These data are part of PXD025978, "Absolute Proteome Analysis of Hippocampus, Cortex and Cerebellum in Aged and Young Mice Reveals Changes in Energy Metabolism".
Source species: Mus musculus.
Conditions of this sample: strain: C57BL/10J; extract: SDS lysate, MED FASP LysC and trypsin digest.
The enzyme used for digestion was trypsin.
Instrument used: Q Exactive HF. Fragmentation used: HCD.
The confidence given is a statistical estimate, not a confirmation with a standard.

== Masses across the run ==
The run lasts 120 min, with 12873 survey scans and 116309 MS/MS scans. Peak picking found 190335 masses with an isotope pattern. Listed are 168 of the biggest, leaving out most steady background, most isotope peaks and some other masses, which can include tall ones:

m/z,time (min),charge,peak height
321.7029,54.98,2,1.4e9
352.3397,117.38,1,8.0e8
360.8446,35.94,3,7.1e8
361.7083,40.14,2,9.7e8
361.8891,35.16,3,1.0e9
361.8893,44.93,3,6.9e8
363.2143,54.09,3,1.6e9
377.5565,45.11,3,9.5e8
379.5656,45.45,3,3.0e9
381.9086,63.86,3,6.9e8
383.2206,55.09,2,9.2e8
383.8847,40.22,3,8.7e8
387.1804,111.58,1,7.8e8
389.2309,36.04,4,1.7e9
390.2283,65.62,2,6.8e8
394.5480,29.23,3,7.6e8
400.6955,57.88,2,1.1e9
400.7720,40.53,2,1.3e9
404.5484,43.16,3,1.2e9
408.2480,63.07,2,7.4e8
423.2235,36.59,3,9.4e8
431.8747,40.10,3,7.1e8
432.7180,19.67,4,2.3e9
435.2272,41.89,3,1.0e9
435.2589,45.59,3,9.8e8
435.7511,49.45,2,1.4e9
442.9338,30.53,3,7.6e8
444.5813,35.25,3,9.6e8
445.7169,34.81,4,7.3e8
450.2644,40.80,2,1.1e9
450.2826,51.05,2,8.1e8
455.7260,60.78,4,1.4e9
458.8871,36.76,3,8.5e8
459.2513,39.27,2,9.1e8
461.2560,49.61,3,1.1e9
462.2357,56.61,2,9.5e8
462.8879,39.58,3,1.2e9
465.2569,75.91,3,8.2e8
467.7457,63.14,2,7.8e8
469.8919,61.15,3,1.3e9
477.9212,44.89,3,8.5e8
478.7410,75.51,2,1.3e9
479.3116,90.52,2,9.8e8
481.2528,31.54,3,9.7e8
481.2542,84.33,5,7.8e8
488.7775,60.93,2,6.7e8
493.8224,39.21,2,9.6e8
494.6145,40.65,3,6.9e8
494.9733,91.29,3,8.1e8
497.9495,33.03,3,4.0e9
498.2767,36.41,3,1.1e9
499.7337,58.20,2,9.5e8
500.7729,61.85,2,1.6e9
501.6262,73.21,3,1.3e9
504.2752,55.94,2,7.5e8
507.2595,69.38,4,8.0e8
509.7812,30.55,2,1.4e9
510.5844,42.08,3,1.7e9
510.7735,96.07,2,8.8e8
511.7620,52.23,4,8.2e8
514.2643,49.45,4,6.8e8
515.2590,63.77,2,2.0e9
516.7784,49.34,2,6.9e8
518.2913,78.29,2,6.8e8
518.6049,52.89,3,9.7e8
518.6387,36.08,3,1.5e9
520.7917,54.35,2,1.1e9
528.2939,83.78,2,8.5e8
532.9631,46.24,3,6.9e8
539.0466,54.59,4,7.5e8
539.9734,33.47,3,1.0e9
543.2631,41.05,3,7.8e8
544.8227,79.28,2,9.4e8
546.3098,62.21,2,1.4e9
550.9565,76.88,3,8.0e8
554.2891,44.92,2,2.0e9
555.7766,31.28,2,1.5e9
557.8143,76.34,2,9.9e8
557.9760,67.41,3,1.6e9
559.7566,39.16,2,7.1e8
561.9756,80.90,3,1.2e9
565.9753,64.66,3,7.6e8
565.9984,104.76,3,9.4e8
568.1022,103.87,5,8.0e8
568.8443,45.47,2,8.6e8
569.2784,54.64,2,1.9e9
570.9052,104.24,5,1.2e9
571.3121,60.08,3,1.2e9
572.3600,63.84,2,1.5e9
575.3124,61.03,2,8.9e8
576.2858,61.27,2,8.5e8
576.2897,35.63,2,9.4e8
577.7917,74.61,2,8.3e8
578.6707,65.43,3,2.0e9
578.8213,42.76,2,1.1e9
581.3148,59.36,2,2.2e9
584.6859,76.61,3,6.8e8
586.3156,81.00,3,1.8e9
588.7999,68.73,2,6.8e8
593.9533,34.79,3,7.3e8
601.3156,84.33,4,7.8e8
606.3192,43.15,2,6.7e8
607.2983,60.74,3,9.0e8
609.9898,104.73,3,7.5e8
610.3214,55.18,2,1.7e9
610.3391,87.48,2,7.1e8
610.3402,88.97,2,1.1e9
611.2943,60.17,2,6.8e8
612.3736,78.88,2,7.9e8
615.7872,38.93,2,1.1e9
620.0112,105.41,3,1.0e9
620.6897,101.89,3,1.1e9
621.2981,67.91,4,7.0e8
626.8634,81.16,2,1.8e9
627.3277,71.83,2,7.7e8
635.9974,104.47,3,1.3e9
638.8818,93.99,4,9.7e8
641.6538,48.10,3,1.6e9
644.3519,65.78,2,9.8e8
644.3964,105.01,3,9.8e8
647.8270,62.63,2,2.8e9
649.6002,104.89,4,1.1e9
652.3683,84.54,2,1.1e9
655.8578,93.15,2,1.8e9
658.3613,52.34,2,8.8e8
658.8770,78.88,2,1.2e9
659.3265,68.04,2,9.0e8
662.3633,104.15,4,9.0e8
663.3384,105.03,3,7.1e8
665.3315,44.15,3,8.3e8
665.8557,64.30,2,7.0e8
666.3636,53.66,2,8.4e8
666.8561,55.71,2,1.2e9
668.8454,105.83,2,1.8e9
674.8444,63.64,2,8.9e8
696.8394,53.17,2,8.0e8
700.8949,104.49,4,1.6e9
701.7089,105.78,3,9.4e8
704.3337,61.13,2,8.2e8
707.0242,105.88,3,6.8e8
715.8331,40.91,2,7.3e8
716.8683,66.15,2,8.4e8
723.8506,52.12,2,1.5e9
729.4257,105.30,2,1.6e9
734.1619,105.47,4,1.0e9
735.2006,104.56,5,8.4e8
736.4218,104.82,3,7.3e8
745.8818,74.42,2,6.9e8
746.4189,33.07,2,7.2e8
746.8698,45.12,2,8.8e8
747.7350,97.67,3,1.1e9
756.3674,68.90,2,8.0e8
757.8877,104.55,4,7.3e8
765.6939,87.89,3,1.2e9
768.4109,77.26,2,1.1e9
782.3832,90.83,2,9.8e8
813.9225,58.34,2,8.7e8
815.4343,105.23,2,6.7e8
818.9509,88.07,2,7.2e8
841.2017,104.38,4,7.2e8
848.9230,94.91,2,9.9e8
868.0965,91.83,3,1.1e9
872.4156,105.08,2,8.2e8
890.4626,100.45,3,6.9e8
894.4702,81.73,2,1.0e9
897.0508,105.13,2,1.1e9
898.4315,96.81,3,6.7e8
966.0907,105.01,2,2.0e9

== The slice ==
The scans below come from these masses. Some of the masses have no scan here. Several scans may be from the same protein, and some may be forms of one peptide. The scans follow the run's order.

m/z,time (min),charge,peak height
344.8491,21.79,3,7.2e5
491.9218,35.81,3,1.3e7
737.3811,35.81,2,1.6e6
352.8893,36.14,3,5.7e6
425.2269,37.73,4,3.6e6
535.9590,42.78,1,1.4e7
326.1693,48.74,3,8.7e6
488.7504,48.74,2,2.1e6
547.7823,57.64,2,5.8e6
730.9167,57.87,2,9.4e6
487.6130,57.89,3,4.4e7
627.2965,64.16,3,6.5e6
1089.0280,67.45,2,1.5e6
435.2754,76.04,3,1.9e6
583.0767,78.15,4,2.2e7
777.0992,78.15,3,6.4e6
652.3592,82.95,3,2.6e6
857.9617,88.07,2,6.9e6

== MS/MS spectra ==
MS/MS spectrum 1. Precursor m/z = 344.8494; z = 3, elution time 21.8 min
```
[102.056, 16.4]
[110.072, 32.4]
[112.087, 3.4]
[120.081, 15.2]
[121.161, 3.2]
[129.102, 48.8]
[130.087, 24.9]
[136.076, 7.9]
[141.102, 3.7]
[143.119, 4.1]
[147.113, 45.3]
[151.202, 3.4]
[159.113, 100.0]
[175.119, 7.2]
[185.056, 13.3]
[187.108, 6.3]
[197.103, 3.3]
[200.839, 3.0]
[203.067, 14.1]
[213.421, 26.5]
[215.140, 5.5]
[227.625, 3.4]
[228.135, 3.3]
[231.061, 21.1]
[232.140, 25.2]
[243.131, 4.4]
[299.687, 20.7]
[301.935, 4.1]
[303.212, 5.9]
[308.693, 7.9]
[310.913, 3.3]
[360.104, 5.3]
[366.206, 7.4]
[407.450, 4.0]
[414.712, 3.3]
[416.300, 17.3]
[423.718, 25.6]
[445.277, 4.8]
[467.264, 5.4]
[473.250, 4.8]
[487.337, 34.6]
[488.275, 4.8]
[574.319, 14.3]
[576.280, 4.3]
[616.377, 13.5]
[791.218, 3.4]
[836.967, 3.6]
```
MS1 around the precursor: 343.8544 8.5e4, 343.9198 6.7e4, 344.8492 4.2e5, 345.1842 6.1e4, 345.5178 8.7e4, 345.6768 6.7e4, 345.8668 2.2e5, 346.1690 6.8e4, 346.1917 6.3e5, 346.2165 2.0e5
Peak identities:
m/z 147.113: y1 +K
m/z 303.212: y2 +R
m/z 416.300: y3 +L
m/z 487.337: y4 +A
m/z 616.377: y5 +E
m/z 308.693: y5^2
m/z 366.206: y6^2 +D
m/z 423.718: y7^2 +D
m/z 473.250: y8^2 +V
m/z 187.108: b2 +SV
m/z 129.102: y1-18
m/z 130.087: y1-17
m/z 299.687: y5-18^2
m/z 414.712: y7-18^2
m/z 159.113: a2
m/z 203.067: internal-DD-28
m/z 231.061: internal-DD
m/z 360.104: internal-DDE
m/z 102.056: imm(E)
m/z 112.087: imm(R-17)
First choice: SVDDEALRK (99%)

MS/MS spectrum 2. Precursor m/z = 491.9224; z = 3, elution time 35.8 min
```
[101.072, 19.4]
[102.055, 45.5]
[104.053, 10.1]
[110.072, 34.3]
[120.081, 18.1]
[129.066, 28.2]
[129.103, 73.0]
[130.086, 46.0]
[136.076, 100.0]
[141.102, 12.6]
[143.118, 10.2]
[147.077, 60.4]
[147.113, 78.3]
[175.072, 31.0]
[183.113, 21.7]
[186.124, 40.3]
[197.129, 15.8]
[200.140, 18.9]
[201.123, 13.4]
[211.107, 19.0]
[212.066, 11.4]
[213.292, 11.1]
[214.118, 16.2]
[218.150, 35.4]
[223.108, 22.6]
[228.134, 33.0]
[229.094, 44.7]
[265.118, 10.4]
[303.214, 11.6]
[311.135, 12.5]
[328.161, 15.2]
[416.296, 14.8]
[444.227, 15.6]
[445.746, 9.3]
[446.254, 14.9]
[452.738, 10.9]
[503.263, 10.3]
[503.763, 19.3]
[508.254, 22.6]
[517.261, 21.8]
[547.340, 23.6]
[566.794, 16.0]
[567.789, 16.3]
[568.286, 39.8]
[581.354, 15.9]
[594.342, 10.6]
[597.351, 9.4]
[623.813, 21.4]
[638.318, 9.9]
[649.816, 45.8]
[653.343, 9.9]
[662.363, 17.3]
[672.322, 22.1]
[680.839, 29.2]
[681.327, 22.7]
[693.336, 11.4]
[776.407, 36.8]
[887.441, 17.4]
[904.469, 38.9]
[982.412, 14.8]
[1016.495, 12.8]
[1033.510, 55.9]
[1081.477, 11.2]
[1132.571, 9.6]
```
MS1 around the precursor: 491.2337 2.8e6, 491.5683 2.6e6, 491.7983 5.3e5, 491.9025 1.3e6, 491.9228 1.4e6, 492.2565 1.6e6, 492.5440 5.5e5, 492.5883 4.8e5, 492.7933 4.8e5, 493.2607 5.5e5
Peak identities:
m/z 147.113: y1 +K
m/z 303.214: y2 +R
m/z 416.296: y3 +L
m/z 547.340: y4 +M
m/z 662.363: y5 +D
m/z 776.407: y6 +N
m/z 904.469: y7 +Q
m/z 452.738: y7^2
m/z 1033.510: y8 +E
m/z 517.261: y8^2
m/z 1132.571: y9 +V
m/z 566.794: y9^2
m/z 623.813: y10^2 +N
m/z 680.839: y11^2 +N
m/z 228.134: b2 +IN
m/z 129.103: y1-18
m/z 130.086: y1-17
m/z 887.441: y7-17
m/z 444.227: y7-17^2
m/z 1016.495: y8-17
m/z 508.254: y8-18^2
m/z 672.322: y11-17^2
m/z 211.107: b2-17
m/z 681.327: b6-17
m/z 200.140: a2
m/z 328.161: internal-NNV
m/z 101.072: imm(Q)
m/z 102.055: imm(E)
m/z 104.053: imm(M)
First choice: INNVEQNDMLRK (99%)

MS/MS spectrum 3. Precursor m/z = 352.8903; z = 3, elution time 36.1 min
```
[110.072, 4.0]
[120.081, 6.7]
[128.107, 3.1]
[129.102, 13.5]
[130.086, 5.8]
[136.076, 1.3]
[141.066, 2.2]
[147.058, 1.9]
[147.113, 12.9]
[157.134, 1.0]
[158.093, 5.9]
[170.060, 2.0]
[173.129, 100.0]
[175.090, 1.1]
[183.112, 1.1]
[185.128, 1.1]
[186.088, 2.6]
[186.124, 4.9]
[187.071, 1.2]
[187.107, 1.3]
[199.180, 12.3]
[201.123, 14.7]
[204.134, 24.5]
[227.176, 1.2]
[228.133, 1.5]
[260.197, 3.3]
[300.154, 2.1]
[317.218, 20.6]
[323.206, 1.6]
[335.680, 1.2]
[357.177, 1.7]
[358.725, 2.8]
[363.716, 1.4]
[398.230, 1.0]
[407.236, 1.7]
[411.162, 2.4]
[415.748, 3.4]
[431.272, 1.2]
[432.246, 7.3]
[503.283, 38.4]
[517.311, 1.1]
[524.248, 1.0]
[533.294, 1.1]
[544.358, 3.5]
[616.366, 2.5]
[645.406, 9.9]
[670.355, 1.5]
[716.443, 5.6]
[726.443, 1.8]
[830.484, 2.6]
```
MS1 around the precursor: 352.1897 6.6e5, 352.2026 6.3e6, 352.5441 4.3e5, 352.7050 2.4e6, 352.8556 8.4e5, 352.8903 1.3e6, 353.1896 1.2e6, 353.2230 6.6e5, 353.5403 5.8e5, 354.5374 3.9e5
Peak identities:
m/z 147.113: y1 +K
m/z 204.134: y2 +G
m/z 431.272: y4 +RA
m/z 544.358: y5 +L
m/z 645.406: y6 +T
m/z 323.206: y6^2
m/z 716.443: y7 +A
m/z 358.725: y7^2
m/z 830.484: y8 +N
m/z 415.748: y8^2
m/z 227.176: b2 +LI
m/z 129.102: y1-18
m/z 130.086: y1-17
m/z 186.124: y2-18
m/z 187.107: y2-17
m/z 407.236: y8-17^2
m/z 199.180: a2
First choice: LINATLRAGK (99%)

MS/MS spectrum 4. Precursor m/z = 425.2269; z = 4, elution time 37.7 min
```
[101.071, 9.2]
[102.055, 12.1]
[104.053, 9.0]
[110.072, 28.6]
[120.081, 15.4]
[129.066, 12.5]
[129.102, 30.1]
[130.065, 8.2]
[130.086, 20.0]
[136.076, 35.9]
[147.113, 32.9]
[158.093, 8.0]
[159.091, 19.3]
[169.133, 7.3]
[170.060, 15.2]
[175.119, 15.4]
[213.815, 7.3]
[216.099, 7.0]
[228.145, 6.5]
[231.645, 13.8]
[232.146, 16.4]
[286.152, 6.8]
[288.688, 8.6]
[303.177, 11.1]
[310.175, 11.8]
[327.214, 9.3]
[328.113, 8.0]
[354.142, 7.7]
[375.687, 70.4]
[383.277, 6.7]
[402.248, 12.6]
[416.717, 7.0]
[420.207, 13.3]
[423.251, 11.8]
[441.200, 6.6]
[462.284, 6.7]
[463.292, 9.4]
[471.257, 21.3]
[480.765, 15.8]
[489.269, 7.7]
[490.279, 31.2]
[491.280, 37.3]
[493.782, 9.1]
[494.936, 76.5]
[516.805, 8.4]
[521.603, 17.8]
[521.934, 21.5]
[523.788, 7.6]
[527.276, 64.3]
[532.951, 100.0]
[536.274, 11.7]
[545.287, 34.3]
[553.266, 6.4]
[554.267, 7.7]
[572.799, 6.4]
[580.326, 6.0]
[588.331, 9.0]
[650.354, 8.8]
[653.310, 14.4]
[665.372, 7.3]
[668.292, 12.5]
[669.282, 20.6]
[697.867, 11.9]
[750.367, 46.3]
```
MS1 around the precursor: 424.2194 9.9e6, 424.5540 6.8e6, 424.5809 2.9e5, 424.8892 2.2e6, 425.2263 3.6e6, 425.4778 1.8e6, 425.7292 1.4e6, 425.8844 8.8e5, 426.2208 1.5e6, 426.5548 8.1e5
Peak identities:
m/z 175.119: y1 +R
m/z 303.177: y2 +Q
m/z 402.248: y3 +V
m/z 588.331: y4 +W
m/z 493.782: y7^2 +REL
m/z 471.257: y11^3
m/z 494.936: y12^3 +A
m/z 532.951: y13^3 +N
m/z 216.099: b2 +TN
m/z 158.093: y1-17
m/z 286.152: y2-17
m/z 697.867: y11-17^2
m/z 101.071: imm(Q)
m/z 102.055: imm(E)
m/z 159.091: imm(W)
First choice: TNAGPRDRELWVQR (99%)

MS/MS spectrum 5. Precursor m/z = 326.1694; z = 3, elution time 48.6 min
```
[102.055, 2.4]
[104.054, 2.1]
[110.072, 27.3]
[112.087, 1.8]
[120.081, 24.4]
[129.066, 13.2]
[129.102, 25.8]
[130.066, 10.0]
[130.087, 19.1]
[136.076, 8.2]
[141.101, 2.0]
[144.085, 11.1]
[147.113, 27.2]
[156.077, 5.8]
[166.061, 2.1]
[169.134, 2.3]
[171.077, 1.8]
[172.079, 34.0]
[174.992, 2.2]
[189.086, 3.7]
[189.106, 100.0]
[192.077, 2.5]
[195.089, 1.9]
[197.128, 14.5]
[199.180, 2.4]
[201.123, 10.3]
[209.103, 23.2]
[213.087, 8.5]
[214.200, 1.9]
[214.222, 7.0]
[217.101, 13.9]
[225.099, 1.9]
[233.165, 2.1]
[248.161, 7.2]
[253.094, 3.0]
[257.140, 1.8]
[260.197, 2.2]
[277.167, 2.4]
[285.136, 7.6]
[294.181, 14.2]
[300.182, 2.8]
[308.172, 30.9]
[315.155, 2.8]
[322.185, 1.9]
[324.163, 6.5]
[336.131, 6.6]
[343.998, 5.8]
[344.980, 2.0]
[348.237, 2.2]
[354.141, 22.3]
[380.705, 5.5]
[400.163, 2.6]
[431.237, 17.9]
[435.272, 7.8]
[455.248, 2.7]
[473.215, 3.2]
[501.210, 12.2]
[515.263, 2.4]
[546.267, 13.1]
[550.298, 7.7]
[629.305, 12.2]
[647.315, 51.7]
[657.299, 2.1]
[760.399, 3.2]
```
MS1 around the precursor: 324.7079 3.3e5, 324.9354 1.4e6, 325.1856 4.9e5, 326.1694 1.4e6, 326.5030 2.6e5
Peak identities:
m/z 147.113: y1 +K
m/z 294.181: y2 +F
m/z 647.315: y5 +TDH
m/z 324.163: y5^2
m/z 760.399: y6 +L
m/z 380.705: y6^2
m/z 217.101: b2 +IC
m/z 431.237: b4 +LT
m/z 546.267: b5 +D
m/z 129.102: y1-18
m/z 130.087: y1-17
m/z 629.305: y5-18
m/z 315.155: y5-18^2
m/z 189.106: a2
m/z 225.099: internal-DH-28
m/z 253.094: internal-DH
m/z 257.140: internal-HF-28
m/z 285.136: internal-HF
m/z 336.131: internal-TDH-18
m/z 354.141: internal-TDH
m/z 400.163: internal-DHF
m/z 501.210: internal-TDHF
m/z 110.072: imm(H)
m/z 120.081: imm(F)
First choice: ICLTDHFK (99%)

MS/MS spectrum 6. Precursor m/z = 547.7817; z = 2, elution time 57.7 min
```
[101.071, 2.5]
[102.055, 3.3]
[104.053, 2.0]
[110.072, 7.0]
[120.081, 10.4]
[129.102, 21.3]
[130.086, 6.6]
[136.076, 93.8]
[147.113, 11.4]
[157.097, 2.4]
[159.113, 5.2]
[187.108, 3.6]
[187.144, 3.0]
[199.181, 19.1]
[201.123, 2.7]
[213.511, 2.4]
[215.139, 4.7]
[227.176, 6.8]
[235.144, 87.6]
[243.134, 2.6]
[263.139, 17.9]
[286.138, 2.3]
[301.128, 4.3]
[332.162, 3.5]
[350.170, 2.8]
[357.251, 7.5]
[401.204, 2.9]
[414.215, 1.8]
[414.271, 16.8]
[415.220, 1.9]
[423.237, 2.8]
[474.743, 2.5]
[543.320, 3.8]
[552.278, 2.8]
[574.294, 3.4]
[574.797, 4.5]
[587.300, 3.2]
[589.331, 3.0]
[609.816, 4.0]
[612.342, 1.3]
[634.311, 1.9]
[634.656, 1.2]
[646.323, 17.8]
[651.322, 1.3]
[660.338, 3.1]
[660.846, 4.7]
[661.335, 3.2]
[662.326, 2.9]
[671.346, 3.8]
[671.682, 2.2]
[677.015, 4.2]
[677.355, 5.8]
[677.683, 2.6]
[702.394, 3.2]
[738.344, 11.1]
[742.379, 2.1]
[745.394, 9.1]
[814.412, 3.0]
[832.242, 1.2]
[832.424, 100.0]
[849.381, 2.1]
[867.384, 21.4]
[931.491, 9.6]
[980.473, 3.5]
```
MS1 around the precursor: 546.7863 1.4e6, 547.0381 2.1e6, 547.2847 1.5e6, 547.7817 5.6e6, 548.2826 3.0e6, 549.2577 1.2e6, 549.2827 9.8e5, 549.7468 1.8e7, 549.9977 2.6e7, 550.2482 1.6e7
Peak identities:
m/z 147.113: y1 +K
m/z 357.251: y3 +PL
m/z 414.271: y4 +G
m/z 646.323: y6 +CE
m/z 745.394: y7 +V
m/z 832.424: y8 +S
m/z 931.491: y9 +V
m/z 263.139: b2 +YV
m/z 350.170: b3 +S
m/z 129.102: y1-18
m/z 130.086: y1-17
m/z 814.412: y8-18
m/z 332.162: b3-18
m/z 235.144: a2
m/z 159.113: internal-VS-28
m/z 187.108: internal-VS
m/z 102.055: imm(E)
m/z 136.076: imm(Y)
First choice: YVSVCEGPLK (99%)

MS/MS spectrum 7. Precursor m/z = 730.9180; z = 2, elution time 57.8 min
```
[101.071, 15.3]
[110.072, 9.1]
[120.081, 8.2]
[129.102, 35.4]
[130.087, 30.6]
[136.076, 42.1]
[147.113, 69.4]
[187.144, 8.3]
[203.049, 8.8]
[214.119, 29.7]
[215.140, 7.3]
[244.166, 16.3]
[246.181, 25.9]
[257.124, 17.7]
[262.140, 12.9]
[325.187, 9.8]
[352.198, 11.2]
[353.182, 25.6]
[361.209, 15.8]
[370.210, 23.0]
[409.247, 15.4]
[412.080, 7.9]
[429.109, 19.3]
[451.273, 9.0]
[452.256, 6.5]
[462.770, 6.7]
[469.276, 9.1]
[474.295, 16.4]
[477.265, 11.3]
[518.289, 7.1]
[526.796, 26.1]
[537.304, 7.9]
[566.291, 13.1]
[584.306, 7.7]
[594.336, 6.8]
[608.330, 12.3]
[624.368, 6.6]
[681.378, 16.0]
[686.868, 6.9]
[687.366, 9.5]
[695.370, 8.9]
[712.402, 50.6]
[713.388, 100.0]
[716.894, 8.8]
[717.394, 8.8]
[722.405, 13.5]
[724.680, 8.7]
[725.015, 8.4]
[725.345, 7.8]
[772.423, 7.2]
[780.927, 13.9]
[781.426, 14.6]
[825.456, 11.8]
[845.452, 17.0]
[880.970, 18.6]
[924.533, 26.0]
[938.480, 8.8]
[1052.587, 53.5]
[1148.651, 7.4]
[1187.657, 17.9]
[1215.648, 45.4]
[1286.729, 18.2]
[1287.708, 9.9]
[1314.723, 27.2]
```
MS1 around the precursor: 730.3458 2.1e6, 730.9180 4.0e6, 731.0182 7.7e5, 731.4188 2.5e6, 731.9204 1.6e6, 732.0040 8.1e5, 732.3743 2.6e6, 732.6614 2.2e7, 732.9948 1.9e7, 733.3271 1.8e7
Peak identities:
m/z 147.113: y1 +K
m/z 246.181: y2 +V
m/z 409.247: y3 +Y
m/z 537.304: y4 +Q
m/z 1148.651: y9
m/z 624.368: y10^2 +V
m/z 681.378: y11^2 +N
m/z 214.119: b2 +VN
m/z 825.456: b7
m/z 924.533: b8 +V
m/z 462.770: b8^2
m/z 1052.587: b9 +Q
m/z 526.796: b9^2
m/z 1215.648: b10 +Y
m/z 608.330: b10^2
m/z 1314.723: b11 +V
m/z 129.102: y1-18
m/z 130.087: y1-17
m/z 518.289: b9-17^2
m/z 1187.657: a10
m/z 1286.729: a11
m/z 722.405: precursor-17^2
m/z 101.071: imm(Q)
m/z 136.076: imm(Y)
First choice: VNVNERLVQYVK (99%)

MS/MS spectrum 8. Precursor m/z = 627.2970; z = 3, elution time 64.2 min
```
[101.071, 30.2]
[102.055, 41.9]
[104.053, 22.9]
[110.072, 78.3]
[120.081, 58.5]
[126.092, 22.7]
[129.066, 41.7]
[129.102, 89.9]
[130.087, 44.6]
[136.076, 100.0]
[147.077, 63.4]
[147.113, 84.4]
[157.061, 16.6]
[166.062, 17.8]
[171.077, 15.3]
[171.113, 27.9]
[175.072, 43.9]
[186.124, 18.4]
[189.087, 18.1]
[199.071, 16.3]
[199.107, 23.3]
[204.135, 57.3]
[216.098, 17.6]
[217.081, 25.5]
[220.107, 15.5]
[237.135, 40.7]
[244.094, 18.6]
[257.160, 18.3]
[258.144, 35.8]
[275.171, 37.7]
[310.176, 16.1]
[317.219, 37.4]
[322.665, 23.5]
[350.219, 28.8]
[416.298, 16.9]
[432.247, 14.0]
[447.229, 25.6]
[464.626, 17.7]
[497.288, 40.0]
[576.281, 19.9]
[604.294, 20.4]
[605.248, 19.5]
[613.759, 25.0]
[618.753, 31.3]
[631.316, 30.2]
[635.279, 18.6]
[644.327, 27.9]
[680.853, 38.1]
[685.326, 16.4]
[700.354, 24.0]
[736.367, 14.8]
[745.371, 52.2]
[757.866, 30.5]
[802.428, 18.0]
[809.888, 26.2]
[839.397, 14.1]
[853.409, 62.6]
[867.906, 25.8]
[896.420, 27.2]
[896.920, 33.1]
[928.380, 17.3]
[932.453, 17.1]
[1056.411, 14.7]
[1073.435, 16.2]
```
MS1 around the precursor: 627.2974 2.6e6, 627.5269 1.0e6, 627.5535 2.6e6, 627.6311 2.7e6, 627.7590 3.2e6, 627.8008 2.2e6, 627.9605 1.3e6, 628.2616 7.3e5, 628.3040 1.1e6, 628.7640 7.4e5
Peak identities:
m/z 147.113: y1 +K
m/z 275.171: y2 +Q
m/z 635.279: y6
m/z 631.316: y11^2
m/z 680.853: y12^2 +V
m/z 745.371: y13^2 +E
m/z 809.888: y14^2 +E
m/z 853.409: y15^2 +S
m/z 896.920: y16^2 +S
m/z 175.072: b2 +SS
m/z 129.102: y1-18
m/z 130.087: y1-17
m/z 257.160: y2-18
m/z 258.144: y2-17
m/z 736.367: y13-18^2
m/z 157.061: b2-18
m/z 244.094: b3-18
m/z 147.077: a2
m/z 101.071: imm(Q)
m/z 102.055: imm(E)
m/z 104.053: imm(M)
First choice: SSSEEVLERDLGMGDQK (99%)
Likely interfering peptide: VHLFM(+15.99)AGGYDDRIPENVEHYK/4 at m/z 627.30, with b2 237.135, y2 310.176, b3 350.219, b4 497.288, y4 576.281, b5 644.327

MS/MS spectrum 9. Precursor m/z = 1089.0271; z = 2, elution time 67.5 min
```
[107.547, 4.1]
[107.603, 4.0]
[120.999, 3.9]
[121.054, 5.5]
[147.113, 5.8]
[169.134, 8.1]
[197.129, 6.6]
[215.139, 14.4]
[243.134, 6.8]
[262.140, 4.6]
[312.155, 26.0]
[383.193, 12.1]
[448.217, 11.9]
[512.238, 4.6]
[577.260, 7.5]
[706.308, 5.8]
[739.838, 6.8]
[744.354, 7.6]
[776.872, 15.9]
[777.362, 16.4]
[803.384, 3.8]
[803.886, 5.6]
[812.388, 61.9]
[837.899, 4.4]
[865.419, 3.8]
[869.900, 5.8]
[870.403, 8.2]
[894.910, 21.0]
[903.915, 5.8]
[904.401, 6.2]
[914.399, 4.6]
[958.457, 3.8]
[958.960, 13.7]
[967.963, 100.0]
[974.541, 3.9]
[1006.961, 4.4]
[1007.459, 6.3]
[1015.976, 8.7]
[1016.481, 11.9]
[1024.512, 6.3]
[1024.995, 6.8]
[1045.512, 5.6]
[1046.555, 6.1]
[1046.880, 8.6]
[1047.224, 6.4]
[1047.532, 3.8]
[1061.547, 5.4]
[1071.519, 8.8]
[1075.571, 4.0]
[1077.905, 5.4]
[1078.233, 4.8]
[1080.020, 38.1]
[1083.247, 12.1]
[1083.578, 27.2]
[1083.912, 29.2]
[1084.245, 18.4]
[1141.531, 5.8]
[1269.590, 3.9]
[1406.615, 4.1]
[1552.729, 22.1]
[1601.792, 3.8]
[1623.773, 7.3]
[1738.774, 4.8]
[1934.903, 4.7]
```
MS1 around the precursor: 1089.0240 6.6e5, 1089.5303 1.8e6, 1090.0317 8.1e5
Peak identities:
m/z 147.113: y1 +K
m/z 262.140: y2 +D
m/z 448.217: y3 +W
m/z 577.260: y4 +E
m/z 706.308: y5 +E
m/z 914.399: y7 +HA
m/z 1141.531: y9 +AR
m/z 1269.590: y10 +Q
m/z 1552.729: y12 +PW
m/z 776.872: y12^2
m/z 1623.773: y13 +A
m/z 812.388: y13^2
m/z 1738.774: y14 +D
m/z 869.900: y14^2
m/z 1934.903: y16 +PV
m/z 967.963: y16^2
m/z 1024.512: y17^2 +I
m/z 243.134: b2 +EI
m/z 865.419: b15^2
m/z 958.457: b16^2 +W
m/z 1015.976: b17^2 +D
m/z 803.384: y13-18^2
m/z 803.886: y13-17^2
m/z 958.960: y16-18^2
m/z 1006.961: b17-18^2
m/z 1007.459: b17-17^2
m/z 215.139: a2
m/z 1080.020: precursor-18^2
m/z 169.134: internal-PV-28
m/z 197.129: internal-PV
m/z 312.155: internal-PVD
m/z 383.193: internal-PVDA
m/z 870.403: y14^2 isotope
m/z 1016.481: b17^2 isotope
First choice: EIPVDAPWQARHAEEWDK (99%)

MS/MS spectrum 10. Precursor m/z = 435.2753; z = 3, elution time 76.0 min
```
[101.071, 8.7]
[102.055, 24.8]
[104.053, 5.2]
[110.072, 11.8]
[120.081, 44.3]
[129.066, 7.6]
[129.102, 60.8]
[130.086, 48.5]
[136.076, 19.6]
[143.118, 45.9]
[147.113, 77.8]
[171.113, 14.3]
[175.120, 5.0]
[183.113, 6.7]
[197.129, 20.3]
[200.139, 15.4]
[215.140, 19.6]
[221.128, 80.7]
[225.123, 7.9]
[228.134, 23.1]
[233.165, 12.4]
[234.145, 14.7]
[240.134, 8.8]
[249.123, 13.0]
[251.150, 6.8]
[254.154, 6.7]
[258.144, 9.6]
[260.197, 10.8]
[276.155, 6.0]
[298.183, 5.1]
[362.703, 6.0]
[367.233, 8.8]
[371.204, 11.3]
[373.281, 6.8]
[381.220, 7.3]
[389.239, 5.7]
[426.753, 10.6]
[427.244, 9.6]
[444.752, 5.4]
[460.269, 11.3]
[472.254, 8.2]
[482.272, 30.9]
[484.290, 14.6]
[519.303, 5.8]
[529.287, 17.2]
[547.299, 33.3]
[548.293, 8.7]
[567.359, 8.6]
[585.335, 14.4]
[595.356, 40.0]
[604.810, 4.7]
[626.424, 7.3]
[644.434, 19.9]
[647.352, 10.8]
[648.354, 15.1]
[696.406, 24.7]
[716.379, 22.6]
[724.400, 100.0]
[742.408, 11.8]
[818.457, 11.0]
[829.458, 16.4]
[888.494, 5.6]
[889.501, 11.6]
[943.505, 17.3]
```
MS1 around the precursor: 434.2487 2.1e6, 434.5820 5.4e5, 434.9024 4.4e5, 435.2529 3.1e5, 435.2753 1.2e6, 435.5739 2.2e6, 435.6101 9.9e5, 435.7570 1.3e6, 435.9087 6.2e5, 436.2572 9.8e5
Peak identities:
m/z 147.113: y1 +K
m/z 260.197: y2 +I
m/z 373.281: y3 +I
m/z 644.434: y6 +GTI
m/z 460.269: b4
m/z 547.299: b5 +S
m/z 818.457: b8 +LGT
m/z 129.102: y1-18
m/z 130.086: y1-17
m/z 626.424: y6-18
m/z 529.287: b5-18
m/z 519.303: a5
m/z 240.134: internal-GSL-18
m/z 258.144: internal-GSL
m/z 120.081: imm(F)
First choice: RFVGSLGTIIIK (99%)
Likely interfering peptide: TFINLMTHISK/3 at m/z 435.57, with y2 234.145, b2 249.123, y4 484.290, y5 585.335, y6 716.379, y7 829.458, y8 943.505

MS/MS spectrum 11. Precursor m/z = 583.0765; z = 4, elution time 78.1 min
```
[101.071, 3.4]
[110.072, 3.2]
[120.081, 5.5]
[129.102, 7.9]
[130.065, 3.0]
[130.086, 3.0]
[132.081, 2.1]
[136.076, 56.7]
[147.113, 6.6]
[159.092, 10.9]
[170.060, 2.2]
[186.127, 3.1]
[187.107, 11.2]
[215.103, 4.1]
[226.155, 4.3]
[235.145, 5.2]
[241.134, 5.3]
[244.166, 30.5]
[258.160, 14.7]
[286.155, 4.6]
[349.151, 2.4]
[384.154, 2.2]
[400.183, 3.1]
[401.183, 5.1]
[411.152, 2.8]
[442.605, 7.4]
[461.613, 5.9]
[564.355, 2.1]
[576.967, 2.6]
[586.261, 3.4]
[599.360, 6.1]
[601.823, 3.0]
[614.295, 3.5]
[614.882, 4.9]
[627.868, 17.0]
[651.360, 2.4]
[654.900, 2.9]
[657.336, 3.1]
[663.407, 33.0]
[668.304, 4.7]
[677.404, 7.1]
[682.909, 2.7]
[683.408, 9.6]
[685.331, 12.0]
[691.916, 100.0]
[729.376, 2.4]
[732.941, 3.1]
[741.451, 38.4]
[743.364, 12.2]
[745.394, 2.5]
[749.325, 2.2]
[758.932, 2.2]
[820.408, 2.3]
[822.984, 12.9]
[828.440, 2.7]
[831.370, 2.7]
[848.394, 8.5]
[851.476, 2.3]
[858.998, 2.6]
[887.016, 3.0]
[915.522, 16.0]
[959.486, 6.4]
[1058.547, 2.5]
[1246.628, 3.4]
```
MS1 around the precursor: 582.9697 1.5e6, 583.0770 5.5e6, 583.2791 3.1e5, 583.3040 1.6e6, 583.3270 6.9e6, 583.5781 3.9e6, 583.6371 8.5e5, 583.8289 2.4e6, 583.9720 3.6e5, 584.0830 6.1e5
Peak identities:
m/z 147.113: y1 +K
m/z 564.355: y9^2
m/z 614.882: y10^2 +T
m/z 663.407: y11^2 +P
m/z 442.605: y11^3
m/z 691.916: y12^2 +G
m/z 461.613: y12^3
m/z 741.451: y13^2 +V
m/z 822.984: y14^2 +Y
m/z 887.016: y16^2 +GA
m/z 915.522: y17^2 +G
m/z 286.155: b2 +WV
m/z 401.183: b3 +D
m/z 614.295: b6 +VGG
m/z 685.331: b7 +A
m/z 848.394: b8 +Y
m/z 129.102: y1-18
m/z 130.086: y1-17
m/z 682.909: y12-18^2
m/z 683.408: y12-17^2
m/z 732.941: y13-17^2
m/z 258.160: a2
m/z 657.336: a7
m/z 187.107: internal-VD-28
m/z 215.103: internal-VD
m/z 349.151: internal-GGAY
m/z 101.071: imm(Q)
m/z 136.076: imm(Y)
m/z 159.092: imm(W)
First choice: WVDVGGAYVGPTQNRILRLSK (99%)

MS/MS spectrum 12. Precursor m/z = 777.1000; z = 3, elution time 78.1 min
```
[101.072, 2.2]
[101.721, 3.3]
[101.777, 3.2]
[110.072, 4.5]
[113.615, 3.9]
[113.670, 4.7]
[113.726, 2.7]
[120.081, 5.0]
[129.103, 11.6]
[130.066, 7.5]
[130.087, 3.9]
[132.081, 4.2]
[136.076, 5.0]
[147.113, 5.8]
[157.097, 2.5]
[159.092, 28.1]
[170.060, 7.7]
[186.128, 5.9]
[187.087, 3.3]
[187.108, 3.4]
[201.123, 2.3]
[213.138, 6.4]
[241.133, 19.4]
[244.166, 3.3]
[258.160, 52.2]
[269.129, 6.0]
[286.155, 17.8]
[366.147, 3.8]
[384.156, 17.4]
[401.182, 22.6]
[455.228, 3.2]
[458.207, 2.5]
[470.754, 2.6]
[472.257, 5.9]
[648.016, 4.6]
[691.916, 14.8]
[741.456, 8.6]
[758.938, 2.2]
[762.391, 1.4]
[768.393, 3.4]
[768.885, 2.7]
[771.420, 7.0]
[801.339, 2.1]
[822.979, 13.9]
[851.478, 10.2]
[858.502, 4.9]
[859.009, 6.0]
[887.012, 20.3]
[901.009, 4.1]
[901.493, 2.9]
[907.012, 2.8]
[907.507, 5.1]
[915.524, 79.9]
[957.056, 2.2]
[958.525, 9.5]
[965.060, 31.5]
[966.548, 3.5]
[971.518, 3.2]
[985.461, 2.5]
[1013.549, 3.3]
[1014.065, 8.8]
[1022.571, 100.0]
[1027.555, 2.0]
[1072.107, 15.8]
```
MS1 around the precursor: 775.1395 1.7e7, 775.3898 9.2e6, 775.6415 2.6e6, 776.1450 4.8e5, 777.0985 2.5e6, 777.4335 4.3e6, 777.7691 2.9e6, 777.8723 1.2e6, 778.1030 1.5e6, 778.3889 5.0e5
The same neutral mass as scan 11, in a different charge state and at about the same time. The peaks in common include that scan's b2, b3, y1, y12^2, y13^2, y14^2, y16^2 and y17^2.
Peak identities:
m/z 147.113: y1 +K
m/z 691.916: y12^2
m/z 741.456: y13^2 +V
m/z 822.979: y14^2 +Y
m/z 858.502: y15^2 +A
m/z 887.012: y16^2 +G
m/z 915.524: y17^2 +G
m/z 965.060: y18^2 +V
m/z 1022.571: y19^2 +D
m/z 1072.107: y20^2 +V
m/z 286.155: b2 +WV
m/z 401.182: b3 +D
m/z 129.103: y1-18
m/z 130.087: y1-17
m/z 907.012: y17-17^2
m/z 1014.065: y19-17^2
m/z 258.160: a2
m/z 771.420: precursor-17^3
m/z 157.097: internal-VG
m/z 201.123: internal-LS
m/z 101.072: imm(Q)
m/z 136.076: imm(Y)
m/z 159.092: imm(W)
m/z 859.009: y15^2 isotope
m/z 907.507: y17-17^2 isotope
First choice: WVDVGGAYVGPTQNRILRLSK (99%)

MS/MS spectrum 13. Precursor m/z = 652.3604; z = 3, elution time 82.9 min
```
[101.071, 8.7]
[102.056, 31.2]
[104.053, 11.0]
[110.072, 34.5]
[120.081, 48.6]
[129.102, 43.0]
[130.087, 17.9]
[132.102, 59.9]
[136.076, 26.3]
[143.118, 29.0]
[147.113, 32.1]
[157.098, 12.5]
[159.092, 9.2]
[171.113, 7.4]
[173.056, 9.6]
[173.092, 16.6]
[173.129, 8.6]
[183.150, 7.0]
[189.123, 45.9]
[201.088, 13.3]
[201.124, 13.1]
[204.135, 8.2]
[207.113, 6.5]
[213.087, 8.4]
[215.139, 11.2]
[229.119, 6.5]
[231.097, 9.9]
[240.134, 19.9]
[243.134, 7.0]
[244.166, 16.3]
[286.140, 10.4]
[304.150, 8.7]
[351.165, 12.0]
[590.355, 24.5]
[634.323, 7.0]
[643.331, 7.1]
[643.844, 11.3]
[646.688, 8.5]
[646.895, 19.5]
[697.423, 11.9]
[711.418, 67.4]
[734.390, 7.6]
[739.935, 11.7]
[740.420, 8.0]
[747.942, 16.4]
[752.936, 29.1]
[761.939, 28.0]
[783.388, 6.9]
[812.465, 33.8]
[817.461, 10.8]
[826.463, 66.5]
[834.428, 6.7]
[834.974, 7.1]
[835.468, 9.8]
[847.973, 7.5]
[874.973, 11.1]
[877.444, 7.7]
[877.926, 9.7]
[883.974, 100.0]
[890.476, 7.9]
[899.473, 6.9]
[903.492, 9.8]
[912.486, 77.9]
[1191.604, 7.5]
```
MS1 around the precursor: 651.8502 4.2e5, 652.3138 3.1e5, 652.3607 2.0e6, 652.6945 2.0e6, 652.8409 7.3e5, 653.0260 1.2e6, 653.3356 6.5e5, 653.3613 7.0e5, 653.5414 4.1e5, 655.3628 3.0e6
Peak identities:
m/z 132.102: y1 +L
m/z 189.123: y2 +G
m/z 304.150: y3 +D
m/z 590.355: b10^2
m/z 646.895: b11^2 +L
m/z 711.418: b12^2 +E
m/z 761.939: b13^2 +T
m/z 826.463: b14^2 +E
m/z 883.974: b15^2 +D
m/z 912.486: b16^2 +G
m/z 171.113: y2-18
m/z 286.140: y3-18
m/z 752.936: b13-18^2
m/z 817.461: b14-18^2
m/z 874.973: b15-18^2
m/z 646.688: precursor-17^3
m/z 173.056: internal-DG
m/z 173.092: internal-AE-28
m/z 201.088: internal-AE
m/z 213.087: internal-ET-18
m/z 215.139: internal-EL-28
m/z 231.097: internal-ET
m/z 243.134: internal-EL
m/z 101.071: imm(Q)
m/z 102.056: imm(E)
First choice: VNVLRRQLAELETEDGL (90%)

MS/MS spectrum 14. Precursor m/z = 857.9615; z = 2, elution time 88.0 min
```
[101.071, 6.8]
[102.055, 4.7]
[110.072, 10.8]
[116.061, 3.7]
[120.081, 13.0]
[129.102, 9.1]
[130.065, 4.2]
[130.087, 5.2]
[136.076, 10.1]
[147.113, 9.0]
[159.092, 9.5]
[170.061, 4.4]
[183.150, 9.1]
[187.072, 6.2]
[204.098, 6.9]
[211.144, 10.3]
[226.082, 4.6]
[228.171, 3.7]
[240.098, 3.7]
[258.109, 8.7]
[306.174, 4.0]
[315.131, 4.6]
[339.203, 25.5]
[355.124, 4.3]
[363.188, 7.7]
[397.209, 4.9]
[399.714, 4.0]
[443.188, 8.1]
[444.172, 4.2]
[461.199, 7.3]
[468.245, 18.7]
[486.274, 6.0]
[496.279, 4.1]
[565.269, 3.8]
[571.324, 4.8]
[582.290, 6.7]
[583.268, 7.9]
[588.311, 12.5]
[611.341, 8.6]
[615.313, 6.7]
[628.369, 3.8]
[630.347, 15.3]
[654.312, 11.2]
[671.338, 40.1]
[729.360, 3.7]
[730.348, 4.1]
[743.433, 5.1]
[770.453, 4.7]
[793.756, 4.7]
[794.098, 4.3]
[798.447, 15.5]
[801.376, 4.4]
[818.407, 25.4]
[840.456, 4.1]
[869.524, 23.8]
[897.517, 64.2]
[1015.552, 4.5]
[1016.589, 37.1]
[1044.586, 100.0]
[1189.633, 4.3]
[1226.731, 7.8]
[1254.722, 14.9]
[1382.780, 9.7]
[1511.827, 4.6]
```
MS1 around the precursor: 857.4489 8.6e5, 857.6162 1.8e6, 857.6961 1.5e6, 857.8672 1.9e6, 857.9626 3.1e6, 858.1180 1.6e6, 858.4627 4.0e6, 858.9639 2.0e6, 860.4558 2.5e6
Peak identities:
m/z 204.098: y2 +NA
m/z 461.199: y4 +QE
m/z 671.338: y6 +PL
m/z 818.407: y7 +F
m/z 588.311: b6
m/z 798.447: b8 +PL
m/z 897.517: b9 +V
m/z 1044.586: b10 +F
m/z 571.324: b11^2 +P
m/z 1254.722: b12 +L
m/z 1382.780: b13 +Q
m/z 1511.827: b14 +E
m/z 187.072: y2-17
m/z 315.131: y3-18
m/z 443.188: y4-18
m/z 444.172: y4-17
m/z 654.312: y6-17
m/z 801.376: y7-17
m/z 770.453: a8
m/z 869.524: a9
m/z 1016.589: a10
m/z 1226.731: a12
m/z 183.150: internal-PL-28
m/z 211.144: internal-PL
m/z 240.098: internal-QE-18
m/z 258.109: internal-QE
m/z 339.203: internal-PLQ
m/z 468.245: internal-PLQE
m/z 486.274: internal-FPLQ
m/z 582.290: internal-PLQEN
m/z 101.071: imm(Q)
m/z 102.055: imm(E)
m/z 120.081: imm(F)
First choice: VSSRGTPLVFPLQENA (99%)

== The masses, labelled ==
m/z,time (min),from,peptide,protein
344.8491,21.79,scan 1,SVDDEALRK,Mtmr9
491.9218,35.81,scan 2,INNVEQNDMLRK,Slc9a7
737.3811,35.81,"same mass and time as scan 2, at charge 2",INNVEQNDMLRK,Slc9a7
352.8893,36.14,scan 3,LINATLRAGK,Mtmr9
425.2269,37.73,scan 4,TNAGPRDRELWVQR,Ufc1
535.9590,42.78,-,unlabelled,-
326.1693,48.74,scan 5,ICLTDHFK,Ufc1
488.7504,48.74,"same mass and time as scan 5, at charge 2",ICLTDHFK,Ufc1
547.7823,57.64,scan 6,YVSVCEGPLK,Rimoc1
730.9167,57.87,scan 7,VNVNERLVQYVK,Maoa
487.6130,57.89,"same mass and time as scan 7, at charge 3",VNVNERLVQYVK,Maoa
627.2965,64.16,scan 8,SSSEEVLERDLGMGDQK,Slc9a7
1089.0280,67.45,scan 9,EIPVDAPWQARHAEEWDK,Maoa
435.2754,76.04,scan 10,RFVGSLGTIIIK,Mtmr9
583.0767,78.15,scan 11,WVDVGGAYVGPTQNRILRLSK,Maoa
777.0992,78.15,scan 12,WVDVGGAYVGPTQNRILRLSK,Maoa
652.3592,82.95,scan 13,VNVLRRQLAELETEDGL,Mtmr9
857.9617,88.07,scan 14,VSSRGTPLVFPLQENA,Slc9a7

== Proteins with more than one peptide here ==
- Scans 1, 3, 10 and 13: 4 peptides of Myotubularin-related protein 9 (Mtmr9, Q9Z2D0). These scans cover residues 61-72, 167-175, 220-229 and 529-545 of its 545 residues.
- Scans 2, 8 and 14: 3 peptides of Sodium/hydrogen exchanger 7 (Slc9a7, Q8BLV3). These scans cover residues 164-175 and 694-726 of its 726 residues.
- Scans 4 and 5: 2 peptides of Ubiquitin-fold modifier-conjugating enzyme 1 (Ufc1, Q9CR09). These scans cover residues 18-31 and 115-122 of its 167 residues.
- Scans 7, 9, 11 and 12: 3 peptides of Amine oxidase [flavin-containing] A (Maoa, Q64133). These scans cover residues 62-82, 91-102 and 137-154 of its 526 residues.